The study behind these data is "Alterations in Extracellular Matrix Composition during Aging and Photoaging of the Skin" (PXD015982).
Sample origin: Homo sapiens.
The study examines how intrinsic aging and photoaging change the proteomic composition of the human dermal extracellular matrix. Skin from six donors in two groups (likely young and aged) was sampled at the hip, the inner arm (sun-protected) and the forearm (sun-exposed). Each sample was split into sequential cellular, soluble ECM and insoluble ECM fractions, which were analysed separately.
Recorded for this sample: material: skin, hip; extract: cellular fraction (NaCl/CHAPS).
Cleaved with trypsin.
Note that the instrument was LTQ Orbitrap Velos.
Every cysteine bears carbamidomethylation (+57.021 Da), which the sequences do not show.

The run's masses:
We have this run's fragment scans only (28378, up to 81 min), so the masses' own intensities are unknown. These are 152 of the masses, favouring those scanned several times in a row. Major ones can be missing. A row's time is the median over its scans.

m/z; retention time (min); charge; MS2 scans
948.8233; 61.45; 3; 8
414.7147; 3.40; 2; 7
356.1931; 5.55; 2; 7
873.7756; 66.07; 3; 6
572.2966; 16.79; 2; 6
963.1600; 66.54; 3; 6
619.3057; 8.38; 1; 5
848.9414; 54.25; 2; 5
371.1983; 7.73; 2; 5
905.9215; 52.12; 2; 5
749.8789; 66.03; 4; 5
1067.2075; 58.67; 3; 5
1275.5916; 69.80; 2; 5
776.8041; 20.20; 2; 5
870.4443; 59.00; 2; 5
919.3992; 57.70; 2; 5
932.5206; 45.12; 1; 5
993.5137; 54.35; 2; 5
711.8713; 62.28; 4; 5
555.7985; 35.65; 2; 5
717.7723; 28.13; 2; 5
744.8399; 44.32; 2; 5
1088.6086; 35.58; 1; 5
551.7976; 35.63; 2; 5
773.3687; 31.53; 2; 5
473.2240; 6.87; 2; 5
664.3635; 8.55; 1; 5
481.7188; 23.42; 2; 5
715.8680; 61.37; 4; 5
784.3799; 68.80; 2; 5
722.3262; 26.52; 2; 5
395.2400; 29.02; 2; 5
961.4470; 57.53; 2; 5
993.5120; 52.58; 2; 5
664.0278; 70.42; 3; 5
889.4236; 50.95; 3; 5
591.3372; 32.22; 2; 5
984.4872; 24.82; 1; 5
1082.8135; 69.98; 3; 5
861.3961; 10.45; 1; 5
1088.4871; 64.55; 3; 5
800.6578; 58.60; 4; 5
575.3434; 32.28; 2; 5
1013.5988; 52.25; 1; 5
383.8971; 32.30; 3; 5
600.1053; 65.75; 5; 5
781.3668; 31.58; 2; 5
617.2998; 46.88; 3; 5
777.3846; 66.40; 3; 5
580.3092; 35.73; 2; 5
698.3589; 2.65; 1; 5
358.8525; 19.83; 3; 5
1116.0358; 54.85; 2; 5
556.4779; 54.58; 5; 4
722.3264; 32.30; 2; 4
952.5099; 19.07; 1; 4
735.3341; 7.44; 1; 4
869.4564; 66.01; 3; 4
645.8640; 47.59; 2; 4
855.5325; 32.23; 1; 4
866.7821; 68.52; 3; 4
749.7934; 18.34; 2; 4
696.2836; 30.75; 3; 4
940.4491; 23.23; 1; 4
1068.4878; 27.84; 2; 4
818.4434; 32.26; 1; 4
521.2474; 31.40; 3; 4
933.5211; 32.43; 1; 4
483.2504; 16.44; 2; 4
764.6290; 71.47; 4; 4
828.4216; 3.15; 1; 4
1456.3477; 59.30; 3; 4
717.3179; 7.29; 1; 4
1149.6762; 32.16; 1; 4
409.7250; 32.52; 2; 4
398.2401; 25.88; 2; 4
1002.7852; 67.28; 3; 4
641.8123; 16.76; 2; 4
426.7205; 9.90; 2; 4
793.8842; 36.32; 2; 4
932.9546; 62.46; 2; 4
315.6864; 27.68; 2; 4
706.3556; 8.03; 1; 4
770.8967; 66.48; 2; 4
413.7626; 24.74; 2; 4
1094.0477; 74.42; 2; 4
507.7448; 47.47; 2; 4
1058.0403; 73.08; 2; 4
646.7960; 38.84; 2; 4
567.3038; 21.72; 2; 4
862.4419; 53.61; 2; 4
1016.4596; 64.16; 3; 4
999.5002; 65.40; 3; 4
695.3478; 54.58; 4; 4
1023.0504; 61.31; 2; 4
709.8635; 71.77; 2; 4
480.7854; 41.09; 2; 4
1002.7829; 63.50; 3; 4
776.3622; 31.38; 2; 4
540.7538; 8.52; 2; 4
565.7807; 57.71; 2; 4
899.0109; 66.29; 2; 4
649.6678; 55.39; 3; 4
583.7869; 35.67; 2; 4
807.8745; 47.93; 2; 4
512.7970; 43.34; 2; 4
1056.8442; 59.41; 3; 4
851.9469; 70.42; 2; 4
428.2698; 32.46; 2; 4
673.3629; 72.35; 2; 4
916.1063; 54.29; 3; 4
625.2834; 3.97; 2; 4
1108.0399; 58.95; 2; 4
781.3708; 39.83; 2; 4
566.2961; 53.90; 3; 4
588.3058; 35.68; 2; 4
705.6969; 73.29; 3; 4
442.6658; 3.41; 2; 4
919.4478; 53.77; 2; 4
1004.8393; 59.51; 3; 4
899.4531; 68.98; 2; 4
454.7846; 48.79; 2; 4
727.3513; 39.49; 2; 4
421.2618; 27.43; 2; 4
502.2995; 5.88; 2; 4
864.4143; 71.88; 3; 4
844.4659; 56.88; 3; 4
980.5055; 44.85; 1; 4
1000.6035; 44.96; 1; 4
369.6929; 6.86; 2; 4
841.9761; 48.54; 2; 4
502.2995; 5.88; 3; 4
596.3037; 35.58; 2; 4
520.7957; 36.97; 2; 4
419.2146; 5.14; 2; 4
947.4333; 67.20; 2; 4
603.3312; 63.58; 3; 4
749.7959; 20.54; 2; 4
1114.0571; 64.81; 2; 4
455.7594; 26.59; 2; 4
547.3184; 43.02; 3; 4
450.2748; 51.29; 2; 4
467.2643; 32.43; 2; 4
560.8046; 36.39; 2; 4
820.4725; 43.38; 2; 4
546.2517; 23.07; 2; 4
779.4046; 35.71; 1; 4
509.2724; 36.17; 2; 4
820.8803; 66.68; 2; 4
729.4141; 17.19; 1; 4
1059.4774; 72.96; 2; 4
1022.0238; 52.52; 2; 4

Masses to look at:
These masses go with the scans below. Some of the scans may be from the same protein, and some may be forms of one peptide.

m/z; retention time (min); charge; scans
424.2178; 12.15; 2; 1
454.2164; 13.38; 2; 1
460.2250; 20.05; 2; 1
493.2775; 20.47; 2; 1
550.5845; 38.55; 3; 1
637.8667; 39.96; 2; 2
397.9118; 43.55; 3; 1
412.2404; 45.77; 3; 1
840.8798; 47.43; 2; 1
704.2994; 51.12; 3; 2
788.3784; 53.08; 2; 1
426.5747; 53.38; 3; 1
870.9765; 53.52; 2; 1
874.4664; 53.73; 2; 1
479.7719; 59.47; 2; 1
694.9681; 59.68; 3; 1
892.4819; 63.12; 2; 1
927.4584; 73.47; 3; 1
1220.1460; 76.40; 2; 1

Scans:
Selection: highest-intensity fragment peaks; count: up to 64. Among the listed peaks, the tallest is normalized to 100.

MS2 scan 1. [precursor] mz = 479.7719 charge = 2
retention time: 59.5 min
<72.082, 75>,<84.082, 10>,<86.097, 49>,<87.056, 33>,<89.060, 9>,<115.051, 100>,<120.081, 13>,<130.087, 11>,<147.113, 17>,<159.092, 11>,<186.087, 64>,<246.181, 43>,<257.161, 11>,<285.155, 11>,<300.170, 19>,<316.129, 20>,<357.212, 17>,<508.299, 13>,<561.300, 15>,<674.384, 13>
Peptide: (+43.01)-AAVLWEVK (prob. 90%)
Matched peaks:
72.082 V immonium
84.082 K-NH3 immonium
86.097 L/I immonium
87.056 a1
115.051 b1
130.087 y1-NH3
147.113 y1
159.092 W immonium
186.087 b2
246.181 y2
257.161 a3
285.155 b3
300.170 internal LW
316.129 internal WE
357.212 y3-H2O
561.300 y4
674.384 y5

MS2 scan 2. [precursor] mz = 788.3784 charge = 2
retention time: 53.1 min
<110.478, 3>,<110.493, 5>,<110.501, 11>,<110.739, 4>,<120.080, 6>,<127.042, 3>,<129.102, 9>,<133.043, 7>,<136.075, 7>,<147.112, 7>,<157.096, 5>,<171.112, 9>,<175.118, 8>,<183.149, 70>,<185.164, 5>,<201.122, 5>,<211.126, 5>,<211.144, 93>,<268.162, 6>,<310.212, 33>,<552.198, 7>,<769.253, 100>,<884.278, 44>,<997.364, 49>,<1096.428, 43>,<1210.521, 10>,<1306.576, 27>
Peptide: LGVPLVLDGCGCCR (prob. 99%)
Matched peaks:
129.102 internal GV-CO
133.043 C(cam) immonium
157.096 internal GV
171.112 b2
175.118 y1
183.149 internal PL-CO
211.144 internal PL
310.212 internal VPL
552.198 y4
769.253 y6
884.278 y7
997.364 y8
1096.428 y9
1306.576 y11

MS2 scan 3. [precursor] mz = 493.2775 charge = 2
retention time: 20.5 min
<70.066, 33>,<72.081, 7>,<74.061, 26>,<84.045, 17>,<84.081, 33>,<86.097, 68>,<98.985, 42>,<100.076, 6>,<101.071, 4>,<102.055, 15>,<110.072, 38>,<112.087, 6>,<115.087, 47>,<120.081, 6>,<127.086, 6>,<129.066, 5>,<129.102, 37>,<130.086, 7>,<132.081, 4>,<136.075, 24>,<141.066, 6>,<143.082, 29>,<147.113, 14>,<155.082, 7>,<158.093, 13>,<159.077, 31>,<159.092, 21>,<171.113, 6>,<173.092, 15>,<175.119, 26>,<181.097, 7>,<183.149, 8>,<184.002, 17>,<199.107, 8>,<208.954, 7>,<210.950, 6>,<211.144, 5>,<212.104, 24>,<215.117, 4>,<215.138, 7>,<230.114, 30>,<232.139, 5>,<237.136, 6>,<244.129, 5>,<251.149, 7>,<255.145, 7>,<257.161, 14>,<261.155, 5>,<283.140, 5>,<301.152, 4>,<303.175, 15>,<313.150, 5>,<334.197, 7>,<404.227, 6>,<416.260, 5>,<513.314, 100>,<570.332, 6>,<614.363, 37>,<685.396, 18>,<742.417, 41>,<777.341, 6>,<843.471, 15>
Peptide: AATGATPIAGR (prob. 99%)
Matched peaks:
70.066 P immonium
74.061 T immonium
86.097 L/I immonium
101.071 internal GA-CO
112.087 R-NH3 immonium
115.087 a2
129.066 internal GA
141.066 internal TG-H2O
143.082 b2
155.082 internal AT-H2O
158.093 y1-NH3
159.077 internal TG
171.113 internal TP-CO
173.092 internal AT
175.119 y1
181.097 internal TP-H2O
183.149 internal PI-CO
199.107 internal TP
211.144 internal PI
212.104 internal ATG-H2O
215.117 y2-NH3
230.114 internal ATG
232.139 y2
244.129 b3
257.161 y5++
283.140 b4-H2O
301.152 b4
303.175 y3
334.197 y7-H2O++
416.260 y4
513.314 y5
614.363 y6
685.396 y7
742.417 y8
843.471 y9

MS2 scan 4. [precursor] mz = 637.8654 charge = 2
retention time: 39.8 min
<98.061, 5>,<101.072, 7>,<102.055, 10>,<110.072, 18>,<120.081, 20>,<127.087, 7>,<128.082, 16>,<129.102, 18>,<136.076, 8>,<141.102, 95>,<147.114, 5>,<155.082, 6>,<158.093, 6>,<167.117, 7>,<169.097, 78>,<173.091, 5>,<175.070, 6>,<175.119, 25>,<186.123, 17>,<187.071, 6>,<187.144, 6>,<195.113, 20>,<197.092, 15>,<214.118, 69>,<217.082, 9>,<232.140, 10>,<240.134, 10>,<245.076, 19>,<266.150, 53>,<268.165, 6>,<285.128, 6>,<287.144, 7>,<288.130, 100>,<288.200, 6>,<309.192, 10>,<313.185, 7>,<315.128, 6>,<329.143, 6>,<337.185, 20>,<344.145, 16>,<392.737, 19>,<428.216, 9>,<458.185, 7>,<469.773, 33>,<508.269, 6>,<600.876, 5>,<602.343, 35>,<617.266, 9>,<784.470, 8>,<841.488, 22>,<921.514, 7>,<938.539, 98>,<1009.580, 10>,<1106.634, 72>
Peptide: APPAPGPGQLTLR (prob. 99%)
Matched peaks:
101.072 Q immonium
127.087 internal PG-CO
141.102 a2
155.082 internal PG
158.093 y1-NH3
167.117 internal PP-CO
169.097 b2
175.119 y1
195.113 internal PP
266.150 b3
288.200 y2
309.192 a4
337.185 b4
392.737 y7++
469.773 y9++
602.343 y12++
784.470 y7
841.488 y8
921.514 y9-NH3
938.539 y9
1009.580 y10
1106.634 y11

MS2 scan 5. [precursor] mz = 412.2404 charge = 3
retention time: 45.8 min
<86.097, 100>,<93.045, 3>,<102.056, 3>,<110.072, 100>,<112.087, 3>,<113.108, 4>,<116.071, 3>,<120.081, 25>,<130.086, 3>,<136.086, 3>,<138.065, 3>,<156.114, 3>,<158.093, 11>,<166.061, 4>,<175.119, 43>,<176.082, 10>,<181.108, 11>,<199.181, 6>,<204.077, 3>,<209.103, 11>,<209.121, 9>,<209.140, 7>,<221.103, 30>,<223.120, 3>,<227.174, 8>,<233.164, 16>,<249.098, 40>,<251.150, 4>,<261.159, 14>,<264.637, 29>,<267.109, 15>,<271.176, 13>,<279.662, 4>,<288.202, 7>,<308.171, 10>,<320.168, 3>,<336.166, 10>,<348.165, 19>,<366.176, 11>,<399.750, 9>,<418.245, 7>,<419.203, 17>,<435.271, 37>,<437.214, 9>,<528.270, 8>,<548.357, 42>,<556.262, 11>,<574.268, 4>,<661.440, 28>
Peptide: EHVAHLLFLR (prob. 99%)
Matched peaks:
86.097 L/I immonium
102.056 a1
110.072 H immonium
112.087 R-NH3 immonium
120.081 F immonium
158.093 y1-NH3
175.119 y1
181.108 internal AH-CO
199.181 internal LL-CO
209.103 internal AH
227.174 internal LL
233.164 internal LF-CO
249.098 b2-H2O
251.150 internal HL
261.159 internal LF
267.109 b2
271.176 y2-NH3
288.202 y2
308.171 internal HVA
348.165 b3-H2O
366.176 b3
399.750 y6++
418.245 y3-NH3
419.203 b4-H2O
435.271 y3
437.214 b4
548.357 y4
556.262 b5-H2O
574.268 b5
661.440 y5

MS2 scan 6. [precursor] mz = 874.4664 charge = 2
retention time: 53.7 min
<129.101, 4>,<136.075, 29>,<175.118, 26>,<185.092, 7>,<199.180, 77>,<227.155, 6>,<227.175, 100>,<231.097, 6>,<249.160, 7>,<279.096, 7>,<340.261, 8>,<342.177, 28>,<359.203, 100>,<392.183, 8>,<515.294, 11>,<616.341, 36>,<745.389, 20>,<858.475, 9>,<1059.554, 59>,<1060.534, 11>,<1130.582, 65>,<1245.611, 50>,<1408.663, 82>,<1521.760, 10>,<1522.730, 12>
Peptide: LLIYDASNLETGVPSR (prob. 99%)
Matched peaks:
136.075 Y immonium
175.118 y1
185.092 internal PS
199.180 a2
227.175 b2
231.097 internal ET
279.096 internal YD
340.261 b3
342.177 y3-NH3
359.203 y3
392.183 internal IYD
515.294 y5
616.341 y6
745.389 y7
858.475 y8
1059.554 y10
1130.582 y11
1245.611 y12
1408.663 y13
1521.760 y14

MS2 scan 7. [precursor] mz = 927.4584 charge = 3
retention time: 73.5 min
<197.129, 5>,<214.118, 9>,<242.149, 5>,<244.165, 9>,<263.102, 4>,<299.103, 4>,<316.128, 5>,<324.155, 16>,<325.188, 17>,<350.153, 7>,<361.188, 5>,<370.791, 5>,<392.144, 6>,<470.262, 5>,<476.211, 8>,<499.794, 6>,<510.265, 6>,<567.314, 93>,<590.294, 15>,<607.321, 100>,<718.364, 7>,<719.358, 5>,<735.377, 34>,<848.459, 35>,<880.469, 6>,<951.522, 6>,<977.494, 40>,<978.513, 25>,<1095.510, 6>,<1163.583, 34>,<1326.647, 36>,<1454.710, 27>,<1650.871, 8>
Peptide: TRM(+15.99)YSLRPEPPNTGVSHLCPEPPK via the M+1 peak (prob. 20%); or TRMYSLRPEP(+15.99)PNTGVSHLCPEPPK via the M+1 peak (prob. 5%); or TRMYSLRPEPP(+15.99)NTGVSHLCPEPPK via the M+1 peak (prob. 5%); or TRMYSLRP(+15.99)EPPNTGVSHLCPEPPK via the M+1 peak (prob. 5%); or none of these (prob. 65%)
The site of the modification is ambiguous.
Matched peaks, assuming the first:
244.165 y2
324.155 internal PEP
470.262 y4
567.314 y5
718.364 y13++
977.494 y8
1163.583 y10
1326.647 b11-H2O

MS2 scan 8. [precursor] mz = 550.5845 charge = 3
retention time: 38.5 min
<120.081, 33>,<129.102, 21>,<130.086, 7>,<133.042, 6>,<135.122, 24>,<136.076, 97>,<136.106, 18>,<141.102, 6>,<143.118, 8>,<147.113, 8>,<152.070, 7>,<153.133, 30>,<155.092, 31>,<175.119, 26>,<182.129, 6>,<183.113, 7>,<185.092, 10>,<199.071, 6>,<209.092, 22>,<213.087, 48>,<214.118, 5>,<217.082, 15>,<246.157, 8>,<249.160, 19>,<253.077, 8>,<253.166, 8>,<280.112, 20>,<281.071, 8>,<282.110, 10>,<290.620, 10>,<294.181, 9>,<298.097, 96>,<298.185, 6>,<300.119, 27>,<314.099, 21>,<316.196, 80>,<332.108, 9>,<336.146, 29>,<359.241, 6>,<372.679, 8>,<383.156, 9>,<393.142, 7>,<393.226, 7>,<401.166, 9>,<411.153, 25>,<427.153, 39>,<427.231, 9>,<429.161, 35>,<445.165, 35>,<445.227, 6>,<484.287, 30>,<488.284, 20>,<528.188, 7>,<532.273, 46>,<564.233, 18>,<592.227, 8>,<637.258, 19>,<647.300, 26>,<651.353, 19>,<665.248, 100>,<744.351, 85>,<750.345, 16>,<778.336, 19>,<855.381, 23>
Peptide: HCFYGLQPDSEYK(+6.02) (prob. 99%)
Matched peaks:
120.081 F immonium
133.042 C(cam) immonium
135.122 y1-H2O
136.076 Y immonium
136.106 y1-NH3
153.133 y1
185.092 internal PD-CO
199.071 internal SE-H2O
213.087 internal PD
214.118 y3-H2O++
217.082 internal SE
282.110 internal PDS-H2O
298.097 b2
298.185 y2-H2O
300.119 internal PDS
314.099 internal DSE-H2O
316.196 y2
332.108 internal DSE
372.679 y6++
427.153 b3-H2O
427.231 y3-H2O
429.161 internal PDSE
445.165 b3
528.188 internal CFYG
532.273 y4
592.227 internal PDSEY
637.258 a5
647.300 y5
665.248 b5
744.351 y6
778.336 b6
855.381 y7-NH3

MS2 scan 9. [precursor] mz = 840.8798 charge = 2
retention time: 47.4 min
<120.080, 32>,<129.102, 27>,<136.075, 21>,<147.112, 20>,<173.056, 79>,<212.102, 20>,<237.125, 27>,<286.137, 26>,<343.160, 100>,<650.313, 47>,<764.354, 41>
Peptide: (+43.01)-ELGATECINPQDYK (prob. 40%); or none of these (prob. 60%)
Matched peaks:
129.102 y1-H2O
136.075 Y immonium
147.112 y1
173.056 b1
212.102 internal NP
286.137 b2
343.160 b3
650.313 y5
764.354 y6

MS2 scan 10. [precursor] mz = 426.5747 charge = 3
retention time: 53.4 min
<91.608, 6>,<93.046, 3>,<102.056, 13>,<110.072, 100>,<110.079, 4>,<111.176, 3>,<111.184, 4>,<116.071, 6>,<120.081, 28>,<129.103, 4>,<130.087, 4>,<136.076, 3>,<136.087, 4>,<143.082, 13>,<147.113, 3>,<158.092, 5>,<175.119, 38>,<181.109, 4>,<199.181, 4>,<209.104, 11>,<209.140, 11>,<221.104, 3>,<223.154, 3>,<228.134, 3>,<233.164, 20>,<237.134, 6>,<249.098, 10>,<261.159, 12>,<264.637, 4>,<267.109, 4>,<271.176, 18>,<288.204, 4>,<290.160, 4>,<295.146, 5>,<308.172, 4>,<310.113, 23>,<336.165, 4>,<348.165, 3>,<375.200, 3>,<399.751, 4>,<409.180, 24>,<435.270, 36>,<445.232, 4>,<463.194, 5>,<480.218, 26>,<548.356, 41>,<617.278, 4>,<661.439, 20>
Against scan 5, this peptide measures about 43.00 Da heavier. Recurring here: that scan's y1, y2, y3, y4, y5 and y6++. Shifted by that mass: that scan's b2 to 310.113, b3 to 409.180, b4 to 480.218, b5 to 617.278.
Peptide: (+43.01)-EHVAHLLFLR (prob. 55%); or none of these (prob. 45%)
Matched peaks:
102.056 E immonium
110.072 H immonium
120.081 F immonium
158.092 y1-NH3
175.119 y1
181.109 internal AH-CO
209.104 internal AH
209.140 internal HV-CO
233.164 internal LF-CO
237.134 internal HV
261.159 internal LF
271.176 y2-NH3
288.204 y2
308.172 internal HVA
310.113 b2
399.751 y6++
409.180 b3
435.270 y3
445.232 internal HVAH
480.218 b4
548.356 y4
617.278 b5
661.439 y5

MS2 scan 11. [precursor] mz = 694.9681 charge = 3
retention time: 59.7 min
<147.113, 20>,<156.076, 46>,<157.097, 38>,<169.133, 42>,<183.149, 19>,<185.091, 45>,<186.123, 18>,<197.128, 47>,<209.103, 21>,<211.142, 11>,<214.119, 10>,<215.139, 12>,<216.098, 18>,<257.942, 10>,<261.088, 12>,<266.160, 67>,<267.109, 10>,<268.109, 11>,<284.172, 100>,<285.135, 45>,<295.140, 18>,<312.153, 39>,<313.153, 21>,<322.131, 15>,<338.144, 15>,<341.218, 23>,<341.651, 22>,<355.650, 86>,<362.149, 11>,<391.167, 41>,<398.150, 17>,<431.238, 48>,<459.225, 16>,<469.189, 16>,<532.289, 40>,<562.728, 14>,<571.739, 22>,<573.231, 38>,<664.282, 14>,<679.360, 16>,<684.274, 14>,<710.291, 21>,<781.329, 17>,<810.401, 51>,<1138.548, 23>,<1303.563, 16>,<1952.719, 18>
Peptide: PSQMEHAMETMMFTFHK (prob. 99%)
Matched peaks:
147.113 y1
157.097 a2
185.091 b2
209.103 internal HA
216.098 internal SQ
261.088 internal ME
266.160 y2-H2O
267.109 internal EH
284.172 y2
285.135 internal FH
295.140 b3-H2O
313.153 b3
338.144 internal EHA
355.650 b6++
391.167 b7++
398.150 internal MEH
431.238 y3
469.189 internal MEHA
532.289 y4
562.728 b10-H2O++
571.739 b10++
573.231 b5
679.360 y5
710.291 b6
781.329 b7
810.401 y6

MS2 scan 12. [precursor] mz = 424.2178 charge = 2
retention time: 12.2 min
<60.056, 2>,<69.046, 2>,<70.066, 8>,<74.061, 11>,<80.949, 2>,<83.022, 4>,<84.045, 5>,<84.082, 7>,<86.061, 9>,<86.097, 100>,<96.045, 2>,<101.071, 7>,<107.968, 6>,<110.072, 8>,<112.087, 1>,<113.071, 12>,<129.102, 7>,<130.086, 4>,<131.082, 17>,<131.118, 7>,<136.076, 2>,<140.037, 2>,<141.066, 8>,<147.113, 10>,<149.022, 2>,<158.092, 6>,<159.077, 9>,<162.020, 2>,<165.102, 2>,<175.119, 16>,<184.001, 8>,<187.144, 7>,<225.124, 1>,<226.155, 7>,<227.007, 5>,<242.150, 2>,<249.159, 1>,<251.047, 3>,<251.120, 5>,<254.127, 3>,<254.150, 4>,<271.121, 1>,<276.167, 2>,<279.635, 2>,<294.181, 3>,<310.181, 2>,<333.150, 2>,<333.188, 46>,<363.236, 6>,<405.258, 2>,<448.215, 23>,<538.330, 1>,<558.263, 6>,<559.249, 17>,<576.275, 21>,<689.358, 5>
Peptide: GTLQDGTR (prob. 99%)
Matched peaks:
74.061 T immonium
84.045 Q-NH3 immonium
86.097 L/I immonium
101.071 Q immonium
112.087 R-NH3 immonium
131.082 a2
141.066 b2-H2O
158.092 y1-NH3
159.077 b2
175.119 y1
242.150 internal LQ
254.150 b3-H2O
276.167 y2
279.635 y5-H2O++
333.188 y3
448.215 y4
558.263 y5-H2O
559.249 y5-NH3
576.275 y5
689.358 y6

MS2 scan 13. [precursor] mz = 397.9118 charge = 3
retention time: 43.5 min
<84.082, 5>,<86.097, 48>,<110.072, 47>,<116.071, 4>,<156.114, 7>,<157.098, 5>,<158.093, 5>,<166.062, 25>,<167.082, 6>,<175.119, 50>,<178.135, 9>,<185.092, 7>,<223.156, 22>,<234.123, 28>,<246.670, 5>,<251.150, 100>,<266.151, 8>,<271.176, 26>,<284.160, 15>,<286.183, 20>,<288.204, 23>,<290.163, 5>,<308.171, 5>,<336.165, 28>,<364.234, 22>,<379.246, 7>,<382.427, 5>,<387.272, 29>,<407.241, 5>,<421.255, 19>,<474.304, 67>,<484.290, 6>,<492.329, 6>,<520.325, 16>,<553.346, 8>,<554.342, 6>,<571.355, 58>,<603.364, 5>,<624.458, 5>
Peptide: LHLGVTPSVIR (prob. 99%)
Matched peaks:
86.097 L/I immonium
110.072 H immonium
157.098 internal GV
158.093 y1-NH3
167.082 internal PS-H2O
175.119 y1
185.092 internal PS
223.156 a2
251.150 b2
266.151 internal PSV-H2O
271.176 y2-NH3
284.160 internal PSV
286.183 y5++
288.204 y2
308.171 internal HLG
364.234 b3
387.272 y3
407.241 internal HLGV
421.255 b4
474.304 y4
492.329 a5
520.325 b5
553.346 y5-H2O
571.355 y5
603.364 b6-H2O

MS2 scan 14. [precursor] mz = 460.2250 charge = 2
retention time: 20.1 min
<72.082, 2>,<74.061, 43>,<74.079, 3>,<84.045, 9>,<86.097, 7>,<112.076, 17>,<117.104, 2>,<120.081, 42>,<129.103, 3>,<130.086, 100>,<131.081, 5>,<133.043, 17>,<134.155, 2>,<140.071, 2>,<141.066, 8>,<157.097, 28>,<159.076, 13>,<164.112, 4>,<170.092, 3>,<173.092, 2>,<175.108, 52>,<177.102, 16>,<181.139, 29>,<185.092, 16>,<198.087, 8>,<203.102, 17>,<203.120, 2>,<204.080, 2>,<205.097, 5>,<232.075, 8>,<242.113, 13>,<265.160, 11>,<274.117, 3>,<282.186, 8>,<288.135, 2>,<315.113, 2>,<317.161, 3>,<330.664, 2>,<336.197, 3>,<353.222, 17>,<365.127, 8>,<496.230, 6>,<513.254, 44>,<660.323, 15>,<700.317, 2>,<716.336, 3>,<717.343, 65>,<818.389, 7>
Peptide: TTGFCATR(+6.02) (prob. 99%)
Matched peaks:
74.061 a1
120.081 F immonium
131.081 internal TG-CO
133.043 C(cam) immonium
141.066 internal TG-H2O
159.076 internal TG
164.112 y1-NH3
173.092 internal AT
175.108 a2
177.102 internal GF-CO
181.139 y1
185.092 b2-H2O
203.102 b2
204.080 internal CA-CO
205.097 internal GF
232.075 internal CA
242.113 b3-H2O
265.160 y2-NH3
282.186 y2
330.664 y5++
336.197 y3-NH3
353.222 y3
365.127 internal GFC
496.230 y4-NH3
513.254 y4
660.323 y5
700.317 y6-NH3
717.343 y6
818.389 y7

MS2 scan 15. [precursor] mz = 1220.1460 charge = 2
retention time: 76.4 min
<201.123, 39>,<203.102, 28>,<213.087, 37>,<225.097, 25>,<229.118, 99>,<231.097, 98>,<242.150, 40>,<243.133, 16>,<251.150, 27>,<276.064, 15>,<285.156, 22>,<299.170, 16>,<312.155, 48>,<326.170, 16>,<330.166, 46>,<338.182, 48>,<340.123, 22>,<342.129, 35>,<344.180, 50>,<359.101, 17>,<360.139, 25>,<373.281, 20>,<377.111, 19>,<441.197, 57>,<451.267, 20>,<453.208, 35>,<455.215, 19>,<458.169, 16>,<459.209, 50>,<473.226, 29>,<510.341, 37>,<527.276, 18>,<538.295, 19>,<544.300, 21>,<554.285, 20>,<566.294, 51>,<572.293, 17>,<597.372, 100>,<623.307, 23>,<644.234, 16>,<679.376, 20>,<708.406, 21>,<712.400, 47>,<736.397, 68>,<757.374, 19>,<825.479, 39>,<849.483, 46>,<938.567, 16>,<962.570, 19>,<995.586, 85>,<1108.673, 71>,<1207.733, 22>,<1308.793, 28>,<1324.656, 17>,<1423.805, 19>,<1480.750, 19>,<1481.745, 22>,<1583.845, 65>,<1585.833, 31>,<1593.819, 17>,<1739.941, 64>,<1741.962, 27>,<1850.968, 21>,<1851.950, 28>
Peptide: VETELQGVCDTVLGLLDSHLIK (prob. 99%)
Matched peaks:
201.123 a2
203.102 internal ET-CO
213.087 internal ET-H2O
225.097 internal SH
229.118 b2
231.097 internal ET
242.150 internal LQ
243.133 internal EL
251.150 internal HL
276.064 internal CD
285.156 internal QGV
299.170 internal LQG
312.155 b3-H2O
326.170 internal TEL-H2O
330.166 b3
338.182 internal SHL
340.123 internal DSH
342.129 internal ETE-H2O
344.180 internal TEL
359.101 internal CDT-H2O
360.139 internal ETE
373.281 y3
377.111 internal CDT
441.197 b4-H2O
451.267 internal SHLI
453.208 internal LDSH
459.209 b4
473.226 internal ETEL
510.341 y4
544.300 a5
554.285 b5-H2O
572.293 b5
597.372 y5
712.400 y6
757.374 b7
825.479 y7
938.567 y8
995.586 y9
1108.673 y10
1207.733 y11
1308.793 y12
1423.805 y13
1583.845 y14
1739.941 y16
1850.968 y17-NH3

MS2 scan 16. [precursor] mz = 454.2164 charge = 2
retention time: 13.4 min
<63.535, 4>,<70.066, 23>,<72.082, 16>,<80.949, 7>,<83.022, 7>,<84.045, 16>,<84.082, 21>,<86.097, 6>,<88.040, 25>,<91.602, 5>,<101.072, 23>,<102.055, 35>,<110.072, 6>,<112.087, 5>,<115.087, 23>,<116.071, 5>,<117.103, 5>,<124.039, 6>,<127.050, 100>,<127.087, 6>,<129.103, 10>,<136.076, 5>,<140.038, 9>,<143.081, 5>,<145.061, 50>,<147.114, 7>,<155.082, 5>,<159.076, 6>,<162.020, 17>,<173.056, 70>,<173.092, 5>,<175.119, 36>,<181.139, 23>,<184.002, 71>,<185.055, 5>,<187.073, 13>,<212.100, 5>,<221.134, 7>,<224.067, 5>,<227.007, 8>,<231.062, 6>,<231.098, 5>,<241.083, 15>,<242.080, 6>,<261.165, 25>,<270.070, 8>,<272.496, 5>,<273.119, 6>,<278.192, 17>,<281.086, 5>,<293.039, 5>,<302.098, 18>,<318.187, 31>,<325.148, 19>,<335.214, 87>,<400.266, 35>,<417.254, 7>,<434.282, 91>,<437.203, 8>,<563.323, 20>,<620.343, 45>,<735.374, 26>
Peptide: GDDGEVGPR(+6.02) (prob. 99%)
Matched peaks:
70.066 P immonium
72.082 V immonium
84.045 E-H2O immonium
88.040 D immonium
102.055 E immonium
127.087 internal GP-CO
145.061 a2
155.082 internal GP
159.076 internal GE-CO
173.056 b2
181.139 y1
187.073 internal GE
231.062 internal DD
261.165 y2-NH3
270.070 b3-H2O
278.192 y2
302.098 internal DGE
318.187 y3-NH3
335.214 y3
417.254 y4-NH3
434.282 y4
563.323 y5
620.343 y6
735.374 y7

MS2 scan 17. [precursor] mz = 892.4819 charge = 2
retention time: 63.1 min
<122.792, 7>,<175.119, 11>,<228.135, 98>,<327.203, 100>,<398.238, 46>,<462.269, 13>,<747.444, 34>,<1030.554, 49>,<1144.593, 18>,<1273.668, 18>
Peptide: (+43.01)-AIVAIENPADVSVISSR (prob. 90%)
Matched peaks:
175.119 y1
228.135 b2
327.203 b3
398.238 b4
462.269 y4
747.444 y7
1030.554 y10
1144.593 y11

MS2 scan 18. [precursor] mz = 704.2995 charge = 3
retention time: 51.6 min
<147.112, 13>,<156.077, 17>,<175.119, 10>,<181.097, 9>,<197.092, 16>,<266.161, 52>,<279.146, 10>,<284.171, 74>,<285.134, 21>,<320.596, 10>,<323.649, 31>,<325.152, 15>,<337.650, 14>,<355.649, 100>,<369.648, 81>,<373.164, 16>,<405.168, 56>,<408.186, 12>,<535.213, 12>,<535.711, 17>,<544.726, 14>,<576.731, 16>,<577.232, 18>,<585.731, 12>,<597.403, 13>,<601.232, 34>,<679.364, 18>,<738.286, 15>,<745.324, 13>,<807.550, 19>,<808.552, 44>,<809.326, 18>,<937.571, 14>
Peptide: (+27.99)-PSQMEHAMETMMFTFHK (prob. 45%); or PS(+27.99)QMEHAMETMMFTFHK (prob. 30%); or none of these (prob. 25%)
The site of the modification is ambiguous.
Matched peaks, assuming the first:
147.112 y1
266.161 y2-H2O
284.171 y2
285.134 internal FH
369.648 b6++
405.168 b7++
535.213 b9++
535.711 b9++ 13C
576.731 b10-H2O++
577.232 b10-H2O++ 13C
585.731 b10++
601.232 b5
679.364 y5
738.286 b6
809.326 b7

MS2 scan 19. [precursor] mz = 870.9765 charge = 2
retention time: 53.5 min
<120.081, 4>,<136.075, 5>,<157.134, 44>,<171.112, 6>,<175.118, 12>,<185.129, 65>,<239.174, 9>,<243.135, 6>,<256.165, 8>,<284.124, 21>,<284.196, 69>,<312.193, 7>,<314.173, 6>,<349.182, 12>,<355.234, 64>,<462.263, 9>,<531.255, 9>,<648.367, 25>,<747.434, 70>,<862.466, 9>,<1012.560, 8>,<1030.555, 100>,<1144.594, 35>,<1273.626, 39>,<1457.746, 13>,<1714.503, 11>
Against scan 17, this peptide measures about 43.01 Da lighter. Shared peaks include scan 17's y1, y4, y7, y10 and y11. Shifted by that mass: that scan's b2 to 185.129, b3 to 284.196, b4 to 355.234.
Peptide: AIVAIENPADVSVISSR (prob. 99%)
Matched peaks:
157.134 a2
171.112 internal VA
175.118 y1
185.129 b2
243.135 internal IE
284.124 internal PAD
284.196 b3
314.173 internal AIE
349.182 y3
355.234 b4
462.263 y4
648.367 y6
747.434 y7
862.466 y8
1030.555 y10
1144.594 y11
1273.626 y12
1457.746 y14

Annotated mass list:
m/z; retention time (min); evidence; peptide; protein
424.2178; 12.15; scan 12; GTLQDGTR; ADH1B (or a close relative)
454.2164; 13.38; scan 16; GDDGEVGPR(+6.02); COL5A1
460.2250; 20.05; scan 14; TTGFCATR(+6.02); COL5A1
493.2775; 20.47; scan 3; AATGATPIAGR; RPSA (or a close relative)
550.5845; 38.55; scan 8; HCFYGLQPDSEYK(+6.02); COL14A1
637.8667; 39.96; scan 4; APPAPGPGQLTLR; VAT1
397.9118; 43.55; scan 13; LHLGVTPSVIR; TPP1
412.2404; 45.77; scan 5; EHVAHLLFLR; ORM2
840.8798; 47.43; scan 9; (+43.01)-ELGATECINPQDYK (only a guess); ADH1B (or a close relative), if the peptide is right
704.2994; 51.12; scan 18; (+27.99)-PSQMEHAMETMMFTFHK (only a guess); S100A10, if the peptide is right
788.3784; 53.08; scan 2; LGVPLVLDGCGCCR; CCN5
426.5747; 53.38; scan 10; (+43.01)-EHVAHLLFLR (uncertain); ORM2, if the peptide is right
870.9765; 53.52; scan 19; AIVAIENPADVSVISSR; RPSA (or a close relative)
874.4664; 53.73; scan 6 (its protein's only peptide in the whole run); LLIYDASNLETGVPSR; IGKV1-33 (rests on one peptide)
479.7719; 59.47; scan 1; (+43.01)-AAVLWEVK; ADH1B
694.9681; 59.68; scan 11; PSQMEHAMETMMFTFHK; S100A10
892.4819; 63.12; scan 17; (+43.01)-AIVAIENPADVSVISSR; RPSA (or a close relative)
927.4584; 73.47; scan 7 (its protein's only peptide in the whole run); TRM(+15.99)YSLRPEPPNTGVSHLCPEPPK via the M+1 peak (only a guess); FAM47C, if the peptide is right (rests on one peptide)
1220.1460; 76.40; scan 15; VETELQGVCDTVLGLLDSHLIK; SFN

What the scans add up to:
- Scans 1 and 12: 2 peptides of All-trans-retinol dehydrogenase [NAD(+)] ADH1B (ADH1B, P00325). These scans cover residues 12-19 and 122-129 of its 375 residues. 1 of the peptides could also come from a close relative. Scan 9 may belong here too.
- Scans 3, 17 and 19: 2 peptides of Small ribosomal subunit protein uS2 (RPSA, P08865). These scans cover residues 64-80 and 92-102 of its 295 residues. Each could also come from a close relative.
- Scans 14 and 16: 2 peptides of Collagen alpha-1(V) chain (COL5A1, P20908). These scans cover residues 58-65 and 664-672 of its 1838 residues.